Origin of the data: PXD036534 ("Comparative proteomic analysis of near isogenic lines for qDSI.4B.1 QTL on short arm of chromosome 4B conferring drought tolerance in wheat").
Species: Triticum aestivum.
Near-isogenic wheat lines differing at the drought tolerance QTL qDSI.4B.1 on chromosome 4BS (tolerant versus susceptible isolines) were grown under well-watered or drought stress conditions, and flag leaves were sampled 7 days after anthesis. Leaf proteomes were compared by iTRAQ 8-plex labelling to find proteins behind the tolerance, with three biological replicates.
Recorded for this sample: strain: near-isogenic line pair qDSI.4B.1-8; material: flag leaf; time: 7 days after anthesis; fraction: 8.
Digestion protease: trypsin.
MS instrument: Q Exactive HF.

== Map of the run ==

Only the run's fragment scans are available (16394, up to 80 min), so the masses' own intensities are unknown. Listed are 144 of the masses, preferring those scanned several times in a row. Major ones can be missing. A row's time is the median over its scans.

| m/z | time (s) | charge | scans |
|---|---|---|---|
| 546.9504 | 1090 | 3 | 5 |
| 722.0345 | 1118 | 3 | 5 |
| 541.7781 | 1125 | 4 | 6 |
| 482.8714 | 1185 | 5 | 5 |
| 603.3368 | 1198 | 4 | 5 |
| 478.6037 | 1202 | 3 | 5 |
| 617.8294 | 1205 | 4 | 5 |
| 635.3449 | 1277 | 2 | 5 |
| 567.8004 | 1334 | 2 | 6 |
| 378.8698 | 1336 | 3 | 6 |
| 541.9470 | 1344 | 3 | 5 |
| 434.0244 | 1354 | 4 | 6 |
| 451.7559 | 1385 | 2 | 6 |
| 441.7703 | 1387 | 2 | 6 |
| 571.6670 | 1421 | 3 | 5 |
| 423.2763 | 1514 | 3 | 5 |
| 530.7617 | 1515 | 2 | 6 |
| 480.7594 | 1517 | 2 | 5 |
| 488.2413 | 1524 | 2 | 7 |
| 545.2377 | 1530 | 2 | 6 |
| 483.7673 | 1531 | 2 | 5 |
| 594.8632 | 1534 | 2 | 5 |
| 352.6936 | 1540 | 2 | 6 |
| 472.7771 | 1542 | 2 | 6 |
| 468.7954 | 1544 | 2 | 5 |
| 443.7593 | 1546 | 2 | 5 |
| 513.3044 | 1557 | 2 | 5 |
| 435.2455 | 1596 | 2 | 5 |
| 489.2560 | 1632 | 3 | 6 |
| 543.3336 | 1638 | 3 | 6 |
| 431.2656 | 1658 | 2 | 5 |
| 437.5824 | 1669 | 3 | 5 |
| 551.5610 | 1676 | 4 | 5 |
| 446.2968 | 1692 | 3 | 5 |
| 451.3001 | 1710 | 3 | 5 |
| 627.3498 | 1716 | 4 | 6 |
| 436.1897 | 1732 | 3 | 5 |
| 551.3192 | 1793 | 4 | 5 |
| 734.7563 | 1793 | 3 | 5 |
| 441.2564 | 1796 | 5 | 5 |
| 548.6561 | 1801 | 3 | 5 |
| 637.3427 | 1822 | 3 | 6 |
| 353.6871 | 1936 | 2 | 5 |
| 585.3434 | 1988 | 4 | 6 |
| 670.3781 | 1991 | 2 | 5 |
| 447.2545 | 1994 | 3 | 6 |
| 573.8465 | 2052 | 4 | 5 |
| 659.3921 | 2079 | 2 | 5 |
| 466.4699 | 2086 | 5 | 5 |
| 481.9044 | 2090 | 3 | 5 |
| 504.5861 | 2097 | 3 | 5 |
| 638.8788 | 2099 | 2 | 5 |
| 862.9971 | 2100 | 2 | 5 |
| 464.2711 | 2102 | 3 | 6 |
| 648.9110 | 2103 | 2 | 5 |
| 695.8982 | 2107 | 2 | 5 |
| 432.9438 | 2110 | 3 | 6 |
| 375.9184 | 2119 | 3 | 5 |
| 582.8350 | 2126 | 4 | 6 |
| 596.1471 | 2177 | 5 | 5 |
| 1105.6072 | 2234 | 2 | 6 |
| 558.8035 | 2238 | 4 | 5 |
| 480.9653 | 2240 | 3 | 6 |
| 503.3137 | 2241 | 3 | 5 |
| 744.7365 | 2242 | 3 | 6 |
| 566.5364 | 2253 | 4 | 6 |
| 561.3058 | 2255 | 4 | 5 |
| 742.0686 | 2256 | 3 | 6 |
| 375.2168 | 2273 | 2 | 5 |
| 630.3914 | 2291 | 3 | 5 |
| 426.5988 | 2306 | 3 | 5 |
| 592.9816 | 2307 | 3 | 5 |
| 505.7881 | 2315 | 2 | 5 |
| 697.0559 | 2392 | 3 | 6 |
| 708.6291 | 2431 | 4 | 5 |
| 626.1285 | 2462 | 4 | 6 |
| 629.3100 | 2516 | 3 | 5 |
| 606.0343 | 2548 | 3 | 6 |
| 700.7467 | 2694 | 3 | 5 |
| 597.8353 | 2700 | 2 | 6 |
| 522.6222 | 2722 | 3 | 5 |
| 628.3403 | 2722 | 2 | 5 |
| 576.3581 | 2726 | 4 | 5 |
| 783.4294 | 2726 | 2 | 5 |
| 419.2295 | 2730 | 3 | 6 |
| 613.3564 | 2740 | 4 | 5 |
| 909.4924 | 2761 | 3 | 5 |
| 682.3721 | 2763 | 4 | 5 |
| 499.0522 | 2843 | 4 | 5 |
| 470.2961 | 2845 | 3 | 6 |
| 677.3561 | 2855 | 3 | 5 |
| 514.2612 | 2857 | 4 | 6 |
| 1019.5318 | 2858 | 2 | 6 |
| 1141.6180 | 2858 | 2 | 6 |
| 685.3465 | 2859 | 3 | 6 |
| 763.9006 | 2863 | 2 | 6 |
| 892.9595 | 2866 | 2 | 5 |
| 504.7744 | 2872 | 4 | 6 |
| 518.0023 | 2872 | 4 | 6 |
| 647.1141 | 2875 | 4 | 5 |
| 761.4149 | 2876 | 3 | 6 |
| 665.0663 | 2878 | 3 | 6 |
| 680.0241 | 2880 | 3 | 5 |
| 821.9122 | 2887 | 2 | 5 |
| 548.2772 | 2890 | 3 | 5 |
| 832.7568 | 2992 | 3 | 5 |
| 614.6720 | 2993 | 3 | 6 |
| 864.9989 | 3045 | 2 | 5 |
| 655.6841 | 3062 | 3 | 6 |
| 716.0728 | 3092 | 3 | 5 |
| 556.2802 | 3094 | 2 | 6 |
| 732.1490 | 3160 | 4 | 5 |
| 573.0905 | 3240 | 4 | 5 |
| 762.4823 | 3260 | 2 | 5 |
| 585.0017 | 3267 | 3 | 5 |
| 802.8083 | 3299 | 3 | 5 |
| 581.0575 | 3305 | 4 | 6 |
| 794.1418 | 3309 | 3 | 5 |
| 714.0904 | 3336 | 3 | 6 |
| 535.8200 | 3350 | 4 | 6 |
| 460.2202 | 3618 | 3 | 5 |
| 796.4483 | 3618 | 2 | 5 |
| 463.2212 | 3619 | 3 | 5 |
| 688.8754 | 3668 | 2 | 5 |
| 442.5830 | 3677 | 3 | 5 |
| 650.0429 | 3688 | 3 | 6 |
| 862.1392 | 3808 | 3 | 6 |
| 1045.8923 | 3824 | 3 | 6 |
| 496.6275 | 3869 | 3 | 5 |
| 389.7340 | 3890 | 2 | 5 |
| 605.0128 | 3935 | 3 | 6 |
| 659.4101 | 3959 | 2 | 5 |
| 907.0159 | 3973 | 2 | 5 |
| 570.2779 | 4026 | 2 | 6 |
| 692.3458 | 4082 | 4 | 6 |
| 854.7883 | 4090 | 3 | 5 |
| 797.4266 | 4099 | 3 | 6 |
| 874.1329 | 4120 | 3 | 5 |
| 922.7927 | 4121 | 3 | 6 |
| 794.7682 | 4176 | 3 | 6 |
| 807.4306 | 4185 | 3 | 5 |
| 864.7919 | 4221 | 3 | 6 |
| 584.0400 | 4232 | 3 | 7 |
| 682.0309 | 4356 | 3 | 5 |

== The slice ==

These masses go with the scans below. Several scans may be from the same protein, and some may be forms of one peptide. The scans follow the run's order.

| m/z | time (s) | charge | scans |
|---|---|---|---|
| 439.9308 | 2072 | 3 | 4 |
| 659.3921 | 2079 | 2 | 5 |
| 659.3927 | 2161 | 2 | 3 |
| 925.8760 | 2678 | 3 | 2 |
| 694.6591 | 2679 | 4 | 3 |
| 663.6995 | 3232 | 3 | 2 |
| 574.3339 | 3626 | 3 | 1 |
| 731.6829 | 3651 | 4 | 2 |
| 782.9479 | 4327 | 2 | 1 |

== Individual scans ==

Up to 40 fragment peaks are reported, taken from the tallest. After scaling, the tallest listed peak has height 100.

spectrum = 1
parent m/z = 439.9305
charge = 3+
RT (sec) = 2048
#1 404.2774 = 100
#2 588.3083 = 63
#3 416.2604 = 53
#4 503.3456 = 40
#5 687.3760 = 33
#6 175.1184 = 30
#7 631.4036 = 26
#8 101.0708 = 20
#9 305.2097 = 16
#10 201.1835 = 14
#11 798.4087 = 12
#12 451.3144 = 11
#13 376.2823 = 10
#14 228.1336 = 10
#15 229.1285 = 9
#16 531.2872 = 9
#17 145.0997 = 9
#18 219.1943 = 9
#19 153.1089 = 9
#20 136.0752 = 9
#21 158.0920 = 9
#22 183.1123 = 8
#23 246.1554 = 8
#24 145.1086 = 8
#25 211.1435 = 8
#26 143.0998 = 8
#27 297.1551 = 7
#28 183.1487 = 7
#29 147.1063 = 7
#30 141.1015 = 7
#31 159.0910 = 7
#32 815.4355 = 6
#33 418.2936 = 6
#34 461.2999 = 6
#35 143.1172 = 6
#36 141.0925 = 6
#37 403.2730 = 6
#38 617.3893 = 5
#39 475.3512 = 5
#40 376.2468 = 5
What each peak is: 175.12 -> y1 +R, 246.16 -> y2 +A, 416.26 -> y4 +GI, 531.29 -> y5 +D, 588.31 -> y6 +G, 687.38 -> y7 +V, 815.44 -> y8 +Q, 404.28 -> b1 +[iTRAQ8plex]-V, 503.35 -> b2 +V, 631.40 -> b3 +Q, 158.09 -> y1-NH3, 229.13 -> y2-NH3, 798.41 -> y8-NH3, 376.28 -> a1, 475.35 -> a2, 228.13 -> int. VQ, 101.07 -> imm. Q, 305.21 -> cleaved tag
Sequence: [iTRAQ8plex]-VVQVGDGIAR [99%]
Protein: ATP synthase subunit alpha, chloroplastic (atpA, P12112)

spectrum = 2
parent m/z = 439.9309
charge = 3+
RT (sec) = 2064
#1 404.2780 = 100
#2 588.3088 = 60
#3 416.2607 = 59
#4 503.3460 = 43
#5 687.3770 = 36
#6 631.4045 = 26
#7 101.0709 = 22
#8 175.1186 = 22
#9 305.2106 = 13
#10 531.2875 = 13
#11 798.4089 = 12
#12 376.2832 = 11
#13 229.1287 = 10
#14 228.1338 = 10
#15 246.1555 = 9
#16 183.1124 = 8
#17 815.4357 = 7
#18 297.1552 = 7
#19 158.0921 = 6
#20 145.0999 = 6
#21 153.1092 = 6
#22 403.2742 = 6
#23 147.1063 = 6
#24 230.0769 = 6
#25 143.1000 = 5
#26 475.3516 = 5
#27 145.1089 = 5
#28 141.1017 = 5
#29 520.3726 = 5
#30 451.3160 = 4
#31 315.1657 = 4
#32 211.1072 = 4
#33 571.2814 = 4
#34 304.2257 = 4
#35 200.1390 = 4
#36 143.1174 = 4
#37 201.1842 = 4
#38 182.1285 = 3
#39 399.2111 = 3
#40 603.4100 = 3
The same precursor as scan 1 and at about the same time. Recurring here: scan 1's b3, y1, y2, y4, y5, y6, y7 and y8.
What each peak is: 175.12 -> y1 +R, 246.16 -> y2 +A, 416.26 -> y4 +GI, 531.29 -> y5 +D, 588.31 -> y6 +G, 687.38 -> y7 +V, 815.44 -> y8 +Q, 404.28 -> b1 +[iTRAQ8plex]-V, 503.35 -> b2 +V, 631.40 -> b3 +Q, 158.09 -> y1-NH3, 229.13 -> y2-NH3, 571.28 -> y6-NH3, 798.41 -> y8-NH3, 376.28 -> a1, 475.35 -> a2, 603.41 -> a3, 200.14 -> int. VQ-CO, 228.13 -> int. VQ, 230.08 -> int. GDG, 101.07 -> imm. Q, 305.21 -> cleaved tag
Sequence: [iTRAQ8plex]-VVQVGDGIAR [99%]
Protein: ATP synthase subunit alpha, chloroplastic (atpA, P12112)

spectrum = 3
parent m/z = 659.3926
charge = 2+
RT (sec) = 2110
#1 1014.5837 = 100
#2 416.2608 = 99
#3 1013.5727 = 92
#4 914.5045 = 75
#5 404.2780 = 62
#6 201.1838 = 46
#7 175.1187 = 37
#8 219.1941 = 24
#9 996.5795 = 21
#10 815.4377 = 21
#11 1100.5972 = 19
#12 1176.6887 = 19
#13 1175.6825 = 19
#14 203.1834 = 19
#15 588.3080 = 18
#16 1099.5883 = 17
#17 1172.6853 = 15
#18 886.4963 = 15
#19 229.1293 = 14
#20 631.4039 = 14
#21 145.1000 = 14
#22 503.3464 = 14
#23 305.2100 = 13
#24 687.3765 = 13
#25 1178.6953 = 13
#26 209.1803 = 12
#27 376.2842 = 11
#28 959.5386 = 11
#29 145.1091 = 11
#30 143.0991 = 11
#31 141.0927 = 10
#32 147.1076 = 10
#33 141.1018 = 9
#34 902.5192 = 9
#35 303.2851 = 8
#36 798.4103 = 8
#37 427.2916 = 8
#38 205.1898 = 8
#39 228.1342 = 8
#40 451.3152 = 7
Same neutral mass as scan 2, at another charge. Shared peaks include scan 2's b1, b2, b3, y1, y4, y6, y7 and y8.
What each peak is: 175.12 -> y1 +R, 416.26 -> y4 +GIA, 588.31 -> y6 +GD, 687.38 -> y7 +V, 815.44 -> y8 +Q, 914.50 -> y9 +V, 404.28 -> b1 +[iTRAQ8plex]-V, 503.35 -> b2 +V, 631.40 -> b3 +Q, 902.52 -> b6 +VGD, 959.54 -> b7 +G, 229.13 -> y2-NH3, 798.41 -> y8-NH3, 376.28 -> a1, 228.13 -> int. VQ, 305.21 -> cleaved tag
Sequence: [iTRAQ8plex]-VVQVGDGIAR [99%]
Protein: ATP synthase subunit alpha, chloroplastic (atpA, P12112)

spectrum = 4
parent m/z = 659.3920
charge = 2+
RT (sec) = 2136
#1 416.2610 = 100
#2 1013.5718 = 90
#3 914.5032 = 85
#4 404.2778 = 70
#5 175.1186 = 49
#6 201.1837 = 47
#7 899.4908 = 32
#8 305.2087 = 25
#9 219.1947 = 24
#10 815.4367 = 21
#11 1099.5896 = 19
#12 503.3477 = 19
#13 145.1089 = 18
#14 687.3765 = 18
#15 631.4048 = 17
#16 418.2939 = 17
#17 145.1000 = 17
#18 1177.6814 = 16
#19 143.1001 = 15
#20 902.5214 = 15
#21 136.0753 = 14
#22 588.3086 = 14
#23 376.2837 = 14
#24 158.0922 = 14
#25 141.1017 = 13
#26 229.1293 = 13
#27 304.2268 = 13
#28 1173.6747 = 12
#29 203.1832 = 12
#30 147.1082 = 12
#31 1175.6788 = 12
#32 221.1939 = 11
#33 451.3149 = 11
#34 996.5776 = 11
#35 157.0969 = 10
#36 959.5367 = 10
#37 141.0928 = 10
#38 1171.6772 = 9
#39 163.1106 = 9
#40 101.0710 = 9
The same neutral mass as scan 1, in a different charge state. Shared peaks include scan 1's b1, b2, b3, y1, y4, y6, y7 and y8.
What each peak is: 175.12 -> y1 +R, 416.26 -> y4 +GIA, 588.31 -> y6 +GD, 687.38 -> y7 +V, 815.44 -> y8 +Q, 914.50 -> y9 +V, 404.28 -> b1 +[iTRAQ8plex]-V, 503.35 -> b2 +V, 631.40 -> b3 +Q, 902.52 -> b6 +VGD, 959.54 -> b7 +G, 158.09 -> y1-NH3, 229.13 -> y2-NH3, 376.28 -> a1, 157.10 -> int. VG, 101.07 -> imm. Q
Sequence: [iTRAQ8plex]-VVQVGDGIAR [99%]
Protein: ATP synthase subunit alpha, chloroplastic (atpA, P12112)

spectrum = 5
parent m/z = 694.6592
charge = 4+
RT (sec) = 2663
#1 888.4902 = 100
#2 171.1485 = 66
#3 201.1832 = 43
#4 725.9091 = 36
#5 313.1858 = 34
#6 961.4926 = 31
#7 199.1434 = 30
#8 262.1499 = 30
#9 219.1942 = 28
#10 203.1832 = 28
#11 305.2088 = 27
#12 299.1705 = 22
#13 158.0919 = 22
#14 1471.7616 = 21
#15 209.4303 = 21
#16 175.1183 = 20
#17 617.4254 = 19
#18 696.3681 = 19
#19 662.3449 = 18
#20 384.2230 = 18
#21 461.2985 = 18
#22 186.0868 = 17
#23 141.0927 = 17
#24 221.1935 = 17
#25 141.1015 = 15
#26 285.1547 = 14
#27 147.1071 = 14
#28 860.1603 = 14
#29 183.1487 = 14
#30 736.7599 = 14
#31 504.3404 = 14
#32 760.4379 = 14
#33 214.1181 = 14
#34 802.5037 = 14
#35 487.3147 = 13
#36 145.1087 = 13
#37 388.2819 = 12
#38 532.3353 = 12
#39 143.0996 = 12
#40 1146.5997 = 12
What each peak is: 175.12 -> y1 +R, 262.15 -> y2 +S, 662.34 -> y6, 961.49 -> y9 +GEI, 725.91 -> y11^2+ +GK[iTRAQ8plex], 888.49 -> y14^2+ +PID, 736.76 -> y15^3+ +K[iTRAQ8plex], 760.44 -> y16^3+ +A, 199.14 -> b2 +VV, 313.19 -> b3 +N, 384.22 -> b4 +A, 158.09 -> y1-NH3, 171.15 -> a2, 186.09 -> int. NA, 214.12 -> int. VN, 285.15 -> int. VNA, 299.17 -> int. NAL, 504.34 -> int. AK[iTRAQ8plex], 617.43 -> int. LAK[iTRAQ8plex], 305.21 -> cleaved tag
Sequence: VVNALAK[iTRAQ8plex]PIDGK[iTRAQ8plex]GEIIASESR [99%]
Protein: ATP synthase subunit alpha, chloroplastic (atpA, P12112)

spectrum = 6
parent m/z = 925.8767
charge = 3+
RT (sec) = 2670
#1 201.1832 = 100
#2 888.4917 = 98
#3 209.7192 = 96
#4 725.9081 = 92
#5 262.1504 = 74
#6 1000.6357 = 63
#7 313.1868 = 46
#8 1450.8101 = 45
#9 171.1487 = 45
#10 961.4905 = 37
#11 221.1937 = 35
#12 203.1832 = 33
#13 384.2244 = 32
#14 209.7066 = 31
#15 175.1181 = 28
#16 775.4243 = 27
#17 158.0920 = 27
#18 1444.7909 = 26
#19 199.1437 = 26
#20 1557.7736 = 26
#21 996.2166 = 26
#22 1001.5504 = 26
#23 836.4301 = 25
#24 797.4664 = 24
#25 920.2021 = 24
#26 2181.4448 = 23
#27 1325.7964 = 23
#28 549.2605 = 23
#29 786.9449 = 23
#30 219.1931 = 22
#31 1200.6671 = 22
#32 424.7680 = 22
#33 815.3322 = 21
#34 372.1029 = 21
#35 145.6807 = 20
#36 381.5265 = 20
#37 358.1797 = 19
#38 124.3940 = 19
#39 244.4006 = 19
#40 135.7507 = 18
The same neutral mass as scan 5, in a different charge state and at about the same time. Shared peaks include scan 5's b2, b3, b4, y1, y2, y9, y11^2+ and y14^2+.
What each peak is: 175.12 -> y1 +R, 262.15 -> y2 +S, 549.26 -> y5 +ASE, 775.42 -> y7 +II, 961.49 -> y9 +GE, 1450.81 -> y11 +GK[iTRAQ8plex], 725.91 -> y11^2+, 888.49 -> y14^2+ +PID, 199.14 -> b2 +VV, 313.19 -> b3 +N, 384.22 -> b4 +A, 1000.64 -> b7 +LAK[iTRAQ8plex], 1325.80 -> b10 +PID, 158.09 -> y1-NH3, 171.15 -> a2, 920.20 -> precursor-NH3^3+
Sequence: VVNALAK[iTRAQ8plex]PIDGK[iTRAQ8plex]GEIIASESR [99%]
Protein: ATP synthase subunit alpha, chloroplastic (atpA, P12112)

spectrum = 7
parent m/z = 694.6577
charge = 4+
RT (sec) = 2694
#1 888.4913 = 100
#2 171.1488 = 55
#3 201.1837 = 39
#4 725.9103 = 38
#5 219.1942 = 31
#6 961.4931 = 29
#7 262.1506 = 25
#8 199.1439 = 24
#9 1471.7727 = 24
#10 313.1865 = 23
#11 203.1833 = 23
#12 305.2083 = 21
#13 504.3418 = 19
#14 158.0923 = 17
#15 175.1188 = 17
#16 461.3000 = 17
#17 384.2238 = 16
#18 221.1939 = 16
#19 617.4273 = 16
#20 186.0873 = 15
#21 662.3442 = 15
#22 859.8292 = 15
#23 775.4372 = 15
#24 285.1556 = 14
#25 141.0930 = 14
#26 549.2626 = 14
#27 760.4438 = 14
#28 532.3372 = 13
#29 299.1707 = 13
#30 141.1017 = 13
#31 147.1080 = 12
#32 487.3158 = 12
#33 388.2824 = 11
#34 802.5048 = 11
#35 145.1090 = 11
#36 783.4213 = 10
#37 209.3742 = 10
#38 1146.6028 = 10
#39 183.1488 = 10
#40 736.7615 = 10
The same precursor as scan 5. The peaks in common include scan 5's y1, y2, y6, y9, y11^2+, y14^2+, y15^3+ and y16^3+.
What each peak is: 175.12 -> y1 +R, 262.15 -> y2 +S, 549.26 -> y5 +ASE, 662.34 -> y6 +I, 775.44 -> y7 +I, 961.49 -> y9 +GE, 725.91 -> y11^2+ +GK[iTRAQ8plex], 783.42 -> y12^2+ +D, 888.49 -> y14^2+ +PI, 736.76 -> y15^3+ +K[iTRAQ8plex], 760.44 -> y16^3+ +A, 859.83 -> y19^3+ +NAL, 199.14 -> b2 +VV, 313.19 -> b3 +N, 384.22 -> b4 +A, 158.09 -> y1-NH3, 171.15 -> a2, 186.09 -> int. NA, 285.16 -> int. VNA, 299.17 -> int. NAL, 504.34 -> int. AK[iTRAQ8plex], 617.43 -> int. LAK[iTRAQ8plex]
Sequence: VVNALAK[iTRAQ8plex]PIDGK[iTRAQ8plex]GEIIASESR [99%]
Protein: ATP synthase subunit alpha, chloroplastic (atpA, P12112)

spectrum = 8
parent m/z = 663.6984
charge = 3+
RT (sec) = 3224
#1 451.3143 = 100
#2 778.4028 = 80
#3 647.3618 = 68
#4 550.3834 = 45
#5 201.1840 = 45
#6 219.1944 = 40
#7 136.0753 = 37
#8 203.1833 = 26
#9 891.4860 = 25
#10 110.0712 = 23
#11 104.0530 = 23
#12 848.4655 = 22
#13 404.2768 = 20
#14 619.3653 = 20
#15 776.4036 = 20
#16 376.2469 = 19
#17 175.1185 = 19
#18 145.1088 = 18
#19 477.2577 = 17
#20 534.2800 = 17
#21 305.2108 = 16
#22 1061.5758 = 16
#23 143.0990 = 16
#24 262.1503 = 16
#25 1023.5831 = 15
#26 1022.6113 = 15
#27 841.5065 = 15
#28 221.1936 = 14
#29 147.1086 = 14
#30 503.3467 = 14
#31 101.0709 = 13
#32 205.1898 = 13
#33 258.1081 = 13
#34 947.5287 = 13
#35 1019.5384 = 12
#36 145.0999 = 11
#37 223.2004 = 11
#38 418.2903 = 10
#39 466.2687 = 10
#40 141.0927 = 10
What each peak is: 451.31 -> y1 +K[iTRAQ8plex], 550.38 -> y2 +V, 841.51 -> y5 +GSF, 477.26 -> b2 +[iTRAQ8plex]-GD, 534.28 -> b3 +G, 647.36 -> b4 +L, 778.40 -> b5 +M, 891.49 -> b6 +I, 1019.54 -> b7 +Q, 619.37 -> a4, 258.11 -> int. QE, 101.07 -> imm. Q, 104.05 -> imm. M, 305.21 -> cleaved tag
Sequence: [iTRAQ8plex]-GDGLMIQEGSFVK[iTRAQ8plex] [99%]
Protein: ATP synthase subunit alpha, chloroplastic (atpA, P12112)

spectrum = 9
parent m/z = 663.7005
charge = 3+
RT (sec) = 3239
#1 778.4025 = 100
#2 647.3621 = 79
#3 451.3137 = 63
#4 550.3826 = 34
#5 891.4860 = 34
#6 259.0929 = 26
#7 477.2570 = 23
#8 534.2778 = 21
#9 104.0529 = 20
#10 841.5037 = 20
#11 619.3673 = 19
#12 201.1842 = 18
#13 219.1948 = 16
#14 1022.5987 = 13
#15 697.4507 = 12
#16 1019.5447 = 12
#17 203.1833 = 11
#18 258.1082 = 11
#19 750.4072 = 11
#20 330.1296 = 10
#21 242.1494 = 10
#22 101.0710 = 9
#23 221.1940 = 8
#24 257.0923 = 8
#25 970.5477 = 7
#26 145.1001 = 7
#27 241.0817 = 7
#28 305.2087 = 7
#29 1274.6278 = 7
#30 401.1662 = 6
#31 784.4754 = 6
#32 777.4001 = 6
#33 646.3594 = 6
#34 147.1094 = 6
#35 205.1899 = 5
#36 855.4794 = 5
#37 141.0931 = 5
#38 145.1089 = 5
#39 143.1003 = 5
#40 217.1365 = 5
Same precursor as scan 8 and at about the same time. Recurring here: scan 8's b3, b4, b5, b6, b7, y1, y2 and y5.
What each peak is: 451.31 -> y1 +K[iTRAQ8plex], 550.38 -> y2 +V, 697.45 -> y3 +F, 784.48 -> y4 +S, 841.50 -> y5 +G, 970.55 -> y6 +E, 477.26 -> b2 +[iTRAQ8plex]-GD, 534.28 -> b3 +G, 647.36 -> b4 +L, 778.40 -> b5 +M, 891.49 -> b6 +I, 1019.54 -> b7 +Q, 1274.63 -> b10-H2O, 619.37 -> a4, 750.41 -> a5, 242.15 -> int. IQ, 258.11 -> int. QE, 101.07 -> imm. Q, 104.05 -> imm. M, 305.21 -> cleaved tag
Sequence: [iTRAQ8plex]-GDGLMIQEGSFVK[iTRAQ8plex] [99%]
Protein: ATP synthase subunit alpha, chloroplastic (atpA, P12112)

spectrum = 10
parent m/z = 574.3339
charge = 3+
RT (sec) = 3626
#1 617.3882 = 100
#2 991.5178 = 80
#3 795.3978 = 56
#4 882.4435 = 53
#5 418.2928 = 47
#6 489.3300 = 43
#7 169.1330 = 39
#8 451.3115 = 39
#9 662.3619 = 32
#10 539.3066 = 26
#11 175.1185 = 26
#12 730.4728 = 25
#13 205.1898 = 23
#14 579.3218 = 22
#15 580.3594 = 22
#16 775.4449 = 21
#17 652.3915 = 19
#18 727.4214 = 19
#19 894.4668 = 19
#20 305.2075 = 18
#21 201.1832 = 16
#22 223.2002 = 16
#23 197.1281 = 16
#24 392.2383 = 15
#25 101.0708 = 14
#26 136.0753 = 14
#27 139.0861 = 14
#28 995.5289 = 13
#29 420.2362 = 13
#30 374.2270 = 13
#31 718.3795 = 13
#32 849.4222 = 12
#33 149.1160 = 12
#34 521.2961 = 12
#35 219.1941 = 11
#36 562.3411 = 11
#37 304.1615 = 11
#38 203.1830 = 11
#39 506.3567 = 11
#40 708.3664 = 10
What each peak is: 175.12 -> y1 +R, 579.32 -> y5, 708.37 -> y6 +E, 795.40 -> y7 +S, 894.47 -> y8 +V, 991.52 -> y9 +P, 418.29 -> b1 +[iTRAQ8plex]-I, 489.33 -> b2 +A, 617.39 -> b3 +Q, 730.47 -> b4 +I, 169.13 -> int. PV-CO, 197.13 -> int. PV, 101.07 -> imm. Q, 136.08 -> imm. Y
Sequence: [iTRAQ8plex]-IAQIPVSEAYLGR [99%]
Protein: ATP synthase subunit alpha, chloroplastic (atpA, P12112)

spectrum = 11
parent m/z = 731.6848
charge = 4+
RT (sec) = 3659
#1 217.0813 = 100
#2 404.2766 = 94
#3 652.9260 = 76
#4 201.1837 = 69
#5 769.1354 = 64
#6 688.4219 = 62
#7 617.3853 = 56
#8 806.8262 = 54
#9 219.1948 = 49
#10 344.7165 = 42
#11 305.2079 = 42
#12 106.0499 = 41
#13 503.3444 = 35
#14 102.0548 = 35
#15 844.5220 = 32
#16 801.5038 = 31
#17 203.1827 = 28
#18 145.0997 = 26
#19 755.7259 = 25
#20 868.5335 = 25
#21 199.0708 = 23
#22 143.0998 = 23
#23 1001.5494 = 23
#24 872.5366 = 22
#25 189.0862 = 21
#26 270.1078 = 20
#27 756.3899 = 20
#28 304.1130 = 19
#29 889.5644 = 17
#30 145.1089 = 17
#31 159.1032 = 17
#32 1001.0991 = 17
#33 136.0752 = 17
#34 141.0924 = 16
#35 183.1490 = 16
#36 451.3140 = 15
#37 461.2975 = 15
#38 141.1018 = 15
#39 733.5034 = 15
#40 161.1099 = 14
What each peak is: 106.05 -> y1 +S, 404.28 -> b1 +[iTRAQ8plex]-V, 503.34 -> b2 +V, 617.39 -> b3 +N, 688.42 -> b4 +A, 801.50 -> b5 +L, 872.54 -> b6 +A, 652.93 -> b7^2+ +K[iTRAQ8plex], 769.14 -> b14^3+, 806.83 -> b15^3+ +I, 844.52 -> b16^3+ +I, 217.08 -> y2-H2O, 304.11 -> y3-H2O, 102.05 -> imm. E, 305.21 -> cleaved tag
Sequence: [iTRAQ8plex]-VVNALAK[iTRAQ8plex]PIDGK[iTRAQ8plex]GEIIASES [99%]
Protein: ATP synthase subunit alpha, chloroplastic (atpA, P12112)

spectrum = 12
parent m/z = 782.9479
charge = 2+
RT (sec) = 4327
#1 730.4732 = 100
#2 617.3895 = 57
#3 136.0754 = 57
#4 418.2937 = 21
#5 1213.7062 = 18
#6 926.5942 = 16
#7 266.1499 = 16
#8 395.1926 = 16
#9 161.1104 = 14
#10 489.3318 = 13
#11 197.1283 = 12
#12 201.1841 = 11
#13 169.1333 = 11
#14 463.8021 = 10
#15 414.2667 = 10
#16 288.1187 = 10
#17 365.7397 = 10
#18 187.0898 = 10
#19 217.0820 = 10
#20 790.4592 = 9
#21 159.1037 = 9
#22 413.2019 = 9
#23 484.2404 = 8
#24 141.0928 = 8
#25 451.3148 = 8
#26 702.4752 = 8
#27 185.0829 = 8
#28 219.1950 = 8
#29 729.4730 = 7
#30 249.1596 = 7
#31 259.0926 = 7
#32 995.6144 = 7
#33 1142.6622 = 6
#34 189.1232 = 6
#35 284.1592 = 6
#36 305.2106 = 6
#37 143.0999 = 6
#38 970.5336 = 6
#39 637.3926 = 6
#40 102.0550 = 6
Relative to scan 10, this peptide measures about 156.10 Da lighter. The peaks in common include that scan's b1, b2, b3 and b4.
What each peak is: 189.12 -> y2 +LG, 418.29 -> b1 +[iTRAQ8plex]-I, 489.33 -> b2 +A, 617.39 -> b3 +Q, 730.47 -> b4 +I, 926.59 -> b6 +PV, 1142.66 -> b8 +SE, 1213.71 -> b9 +A, 995.61 -> b7-H2O, 702.48 -> a4, 169.13 -> int. PV-CO, 197.13 -> int. PV, 217.08 -> int. SE, 266.15 -> int. PVS-H2O, 284.16 -> int. PVS, 288.12 -> int. SEA, 413.20 -> int. PVSE, 484.24 -> int. PVSEA, 102.06 -> imm. E, 136.08 -> imm. Y, 305.21 -> cleaved tag
Sequence: [iTRAQ8plex]-IAQIPVSEAYLG [99%]
Protein: ATP synthase subunit alpha, chloroplastic (atpA, P12112)

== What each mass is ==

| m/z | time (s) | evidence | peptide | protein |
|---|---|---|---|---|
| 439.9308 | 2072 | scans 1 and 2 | [iTRAQ8plex]-VVQVGDGIAR | atpA |
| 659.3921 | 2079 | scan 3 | [iTRAQ8plex]-VVQVGDGIAR | atpA |
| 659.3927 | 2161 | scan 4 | [iTRAQ8plex]-VVQVGDGIAR | atpA |
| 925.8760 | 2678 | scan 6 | VVNALAK[iTRAQ8plex]PIDGK[iTRAQ8plex]GEIIASESR | atpA |
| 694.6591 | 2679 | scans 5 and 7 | VVNALAK[iTRAQ8plex]PIDGK[iTRAQ8plex]GEIIASESR | atpA |
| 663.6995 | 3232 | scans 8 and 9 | [iTRAQ8plex]-GDGLMIQEGSFVK[iTRAQ8plex] | atpA |
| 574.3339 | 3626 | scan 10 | [iTRAQ8plex]-IAQIPVSEAYLGR | atpA |
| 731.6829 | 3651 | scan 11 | [iTRAQ8plex]-VVNALAK[iTRAQ8plex]PIDGK[iTRAQ8plex]GEIIASES | atpA |
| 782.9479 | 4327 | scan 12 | [iTRAQ8plex]-IAQIPVSEAYLG | atpA |

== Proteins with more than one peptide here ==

- Scans 1, 2, 3, 4, 5, 6, 7, 8, 9, 10, 11 and 12: 6 peptides of ATP synthase subunit alpha, chloroplastic (atpA, P12112). These scans cover residues 32-41, 78-90 and 95-128 of its 504 residues.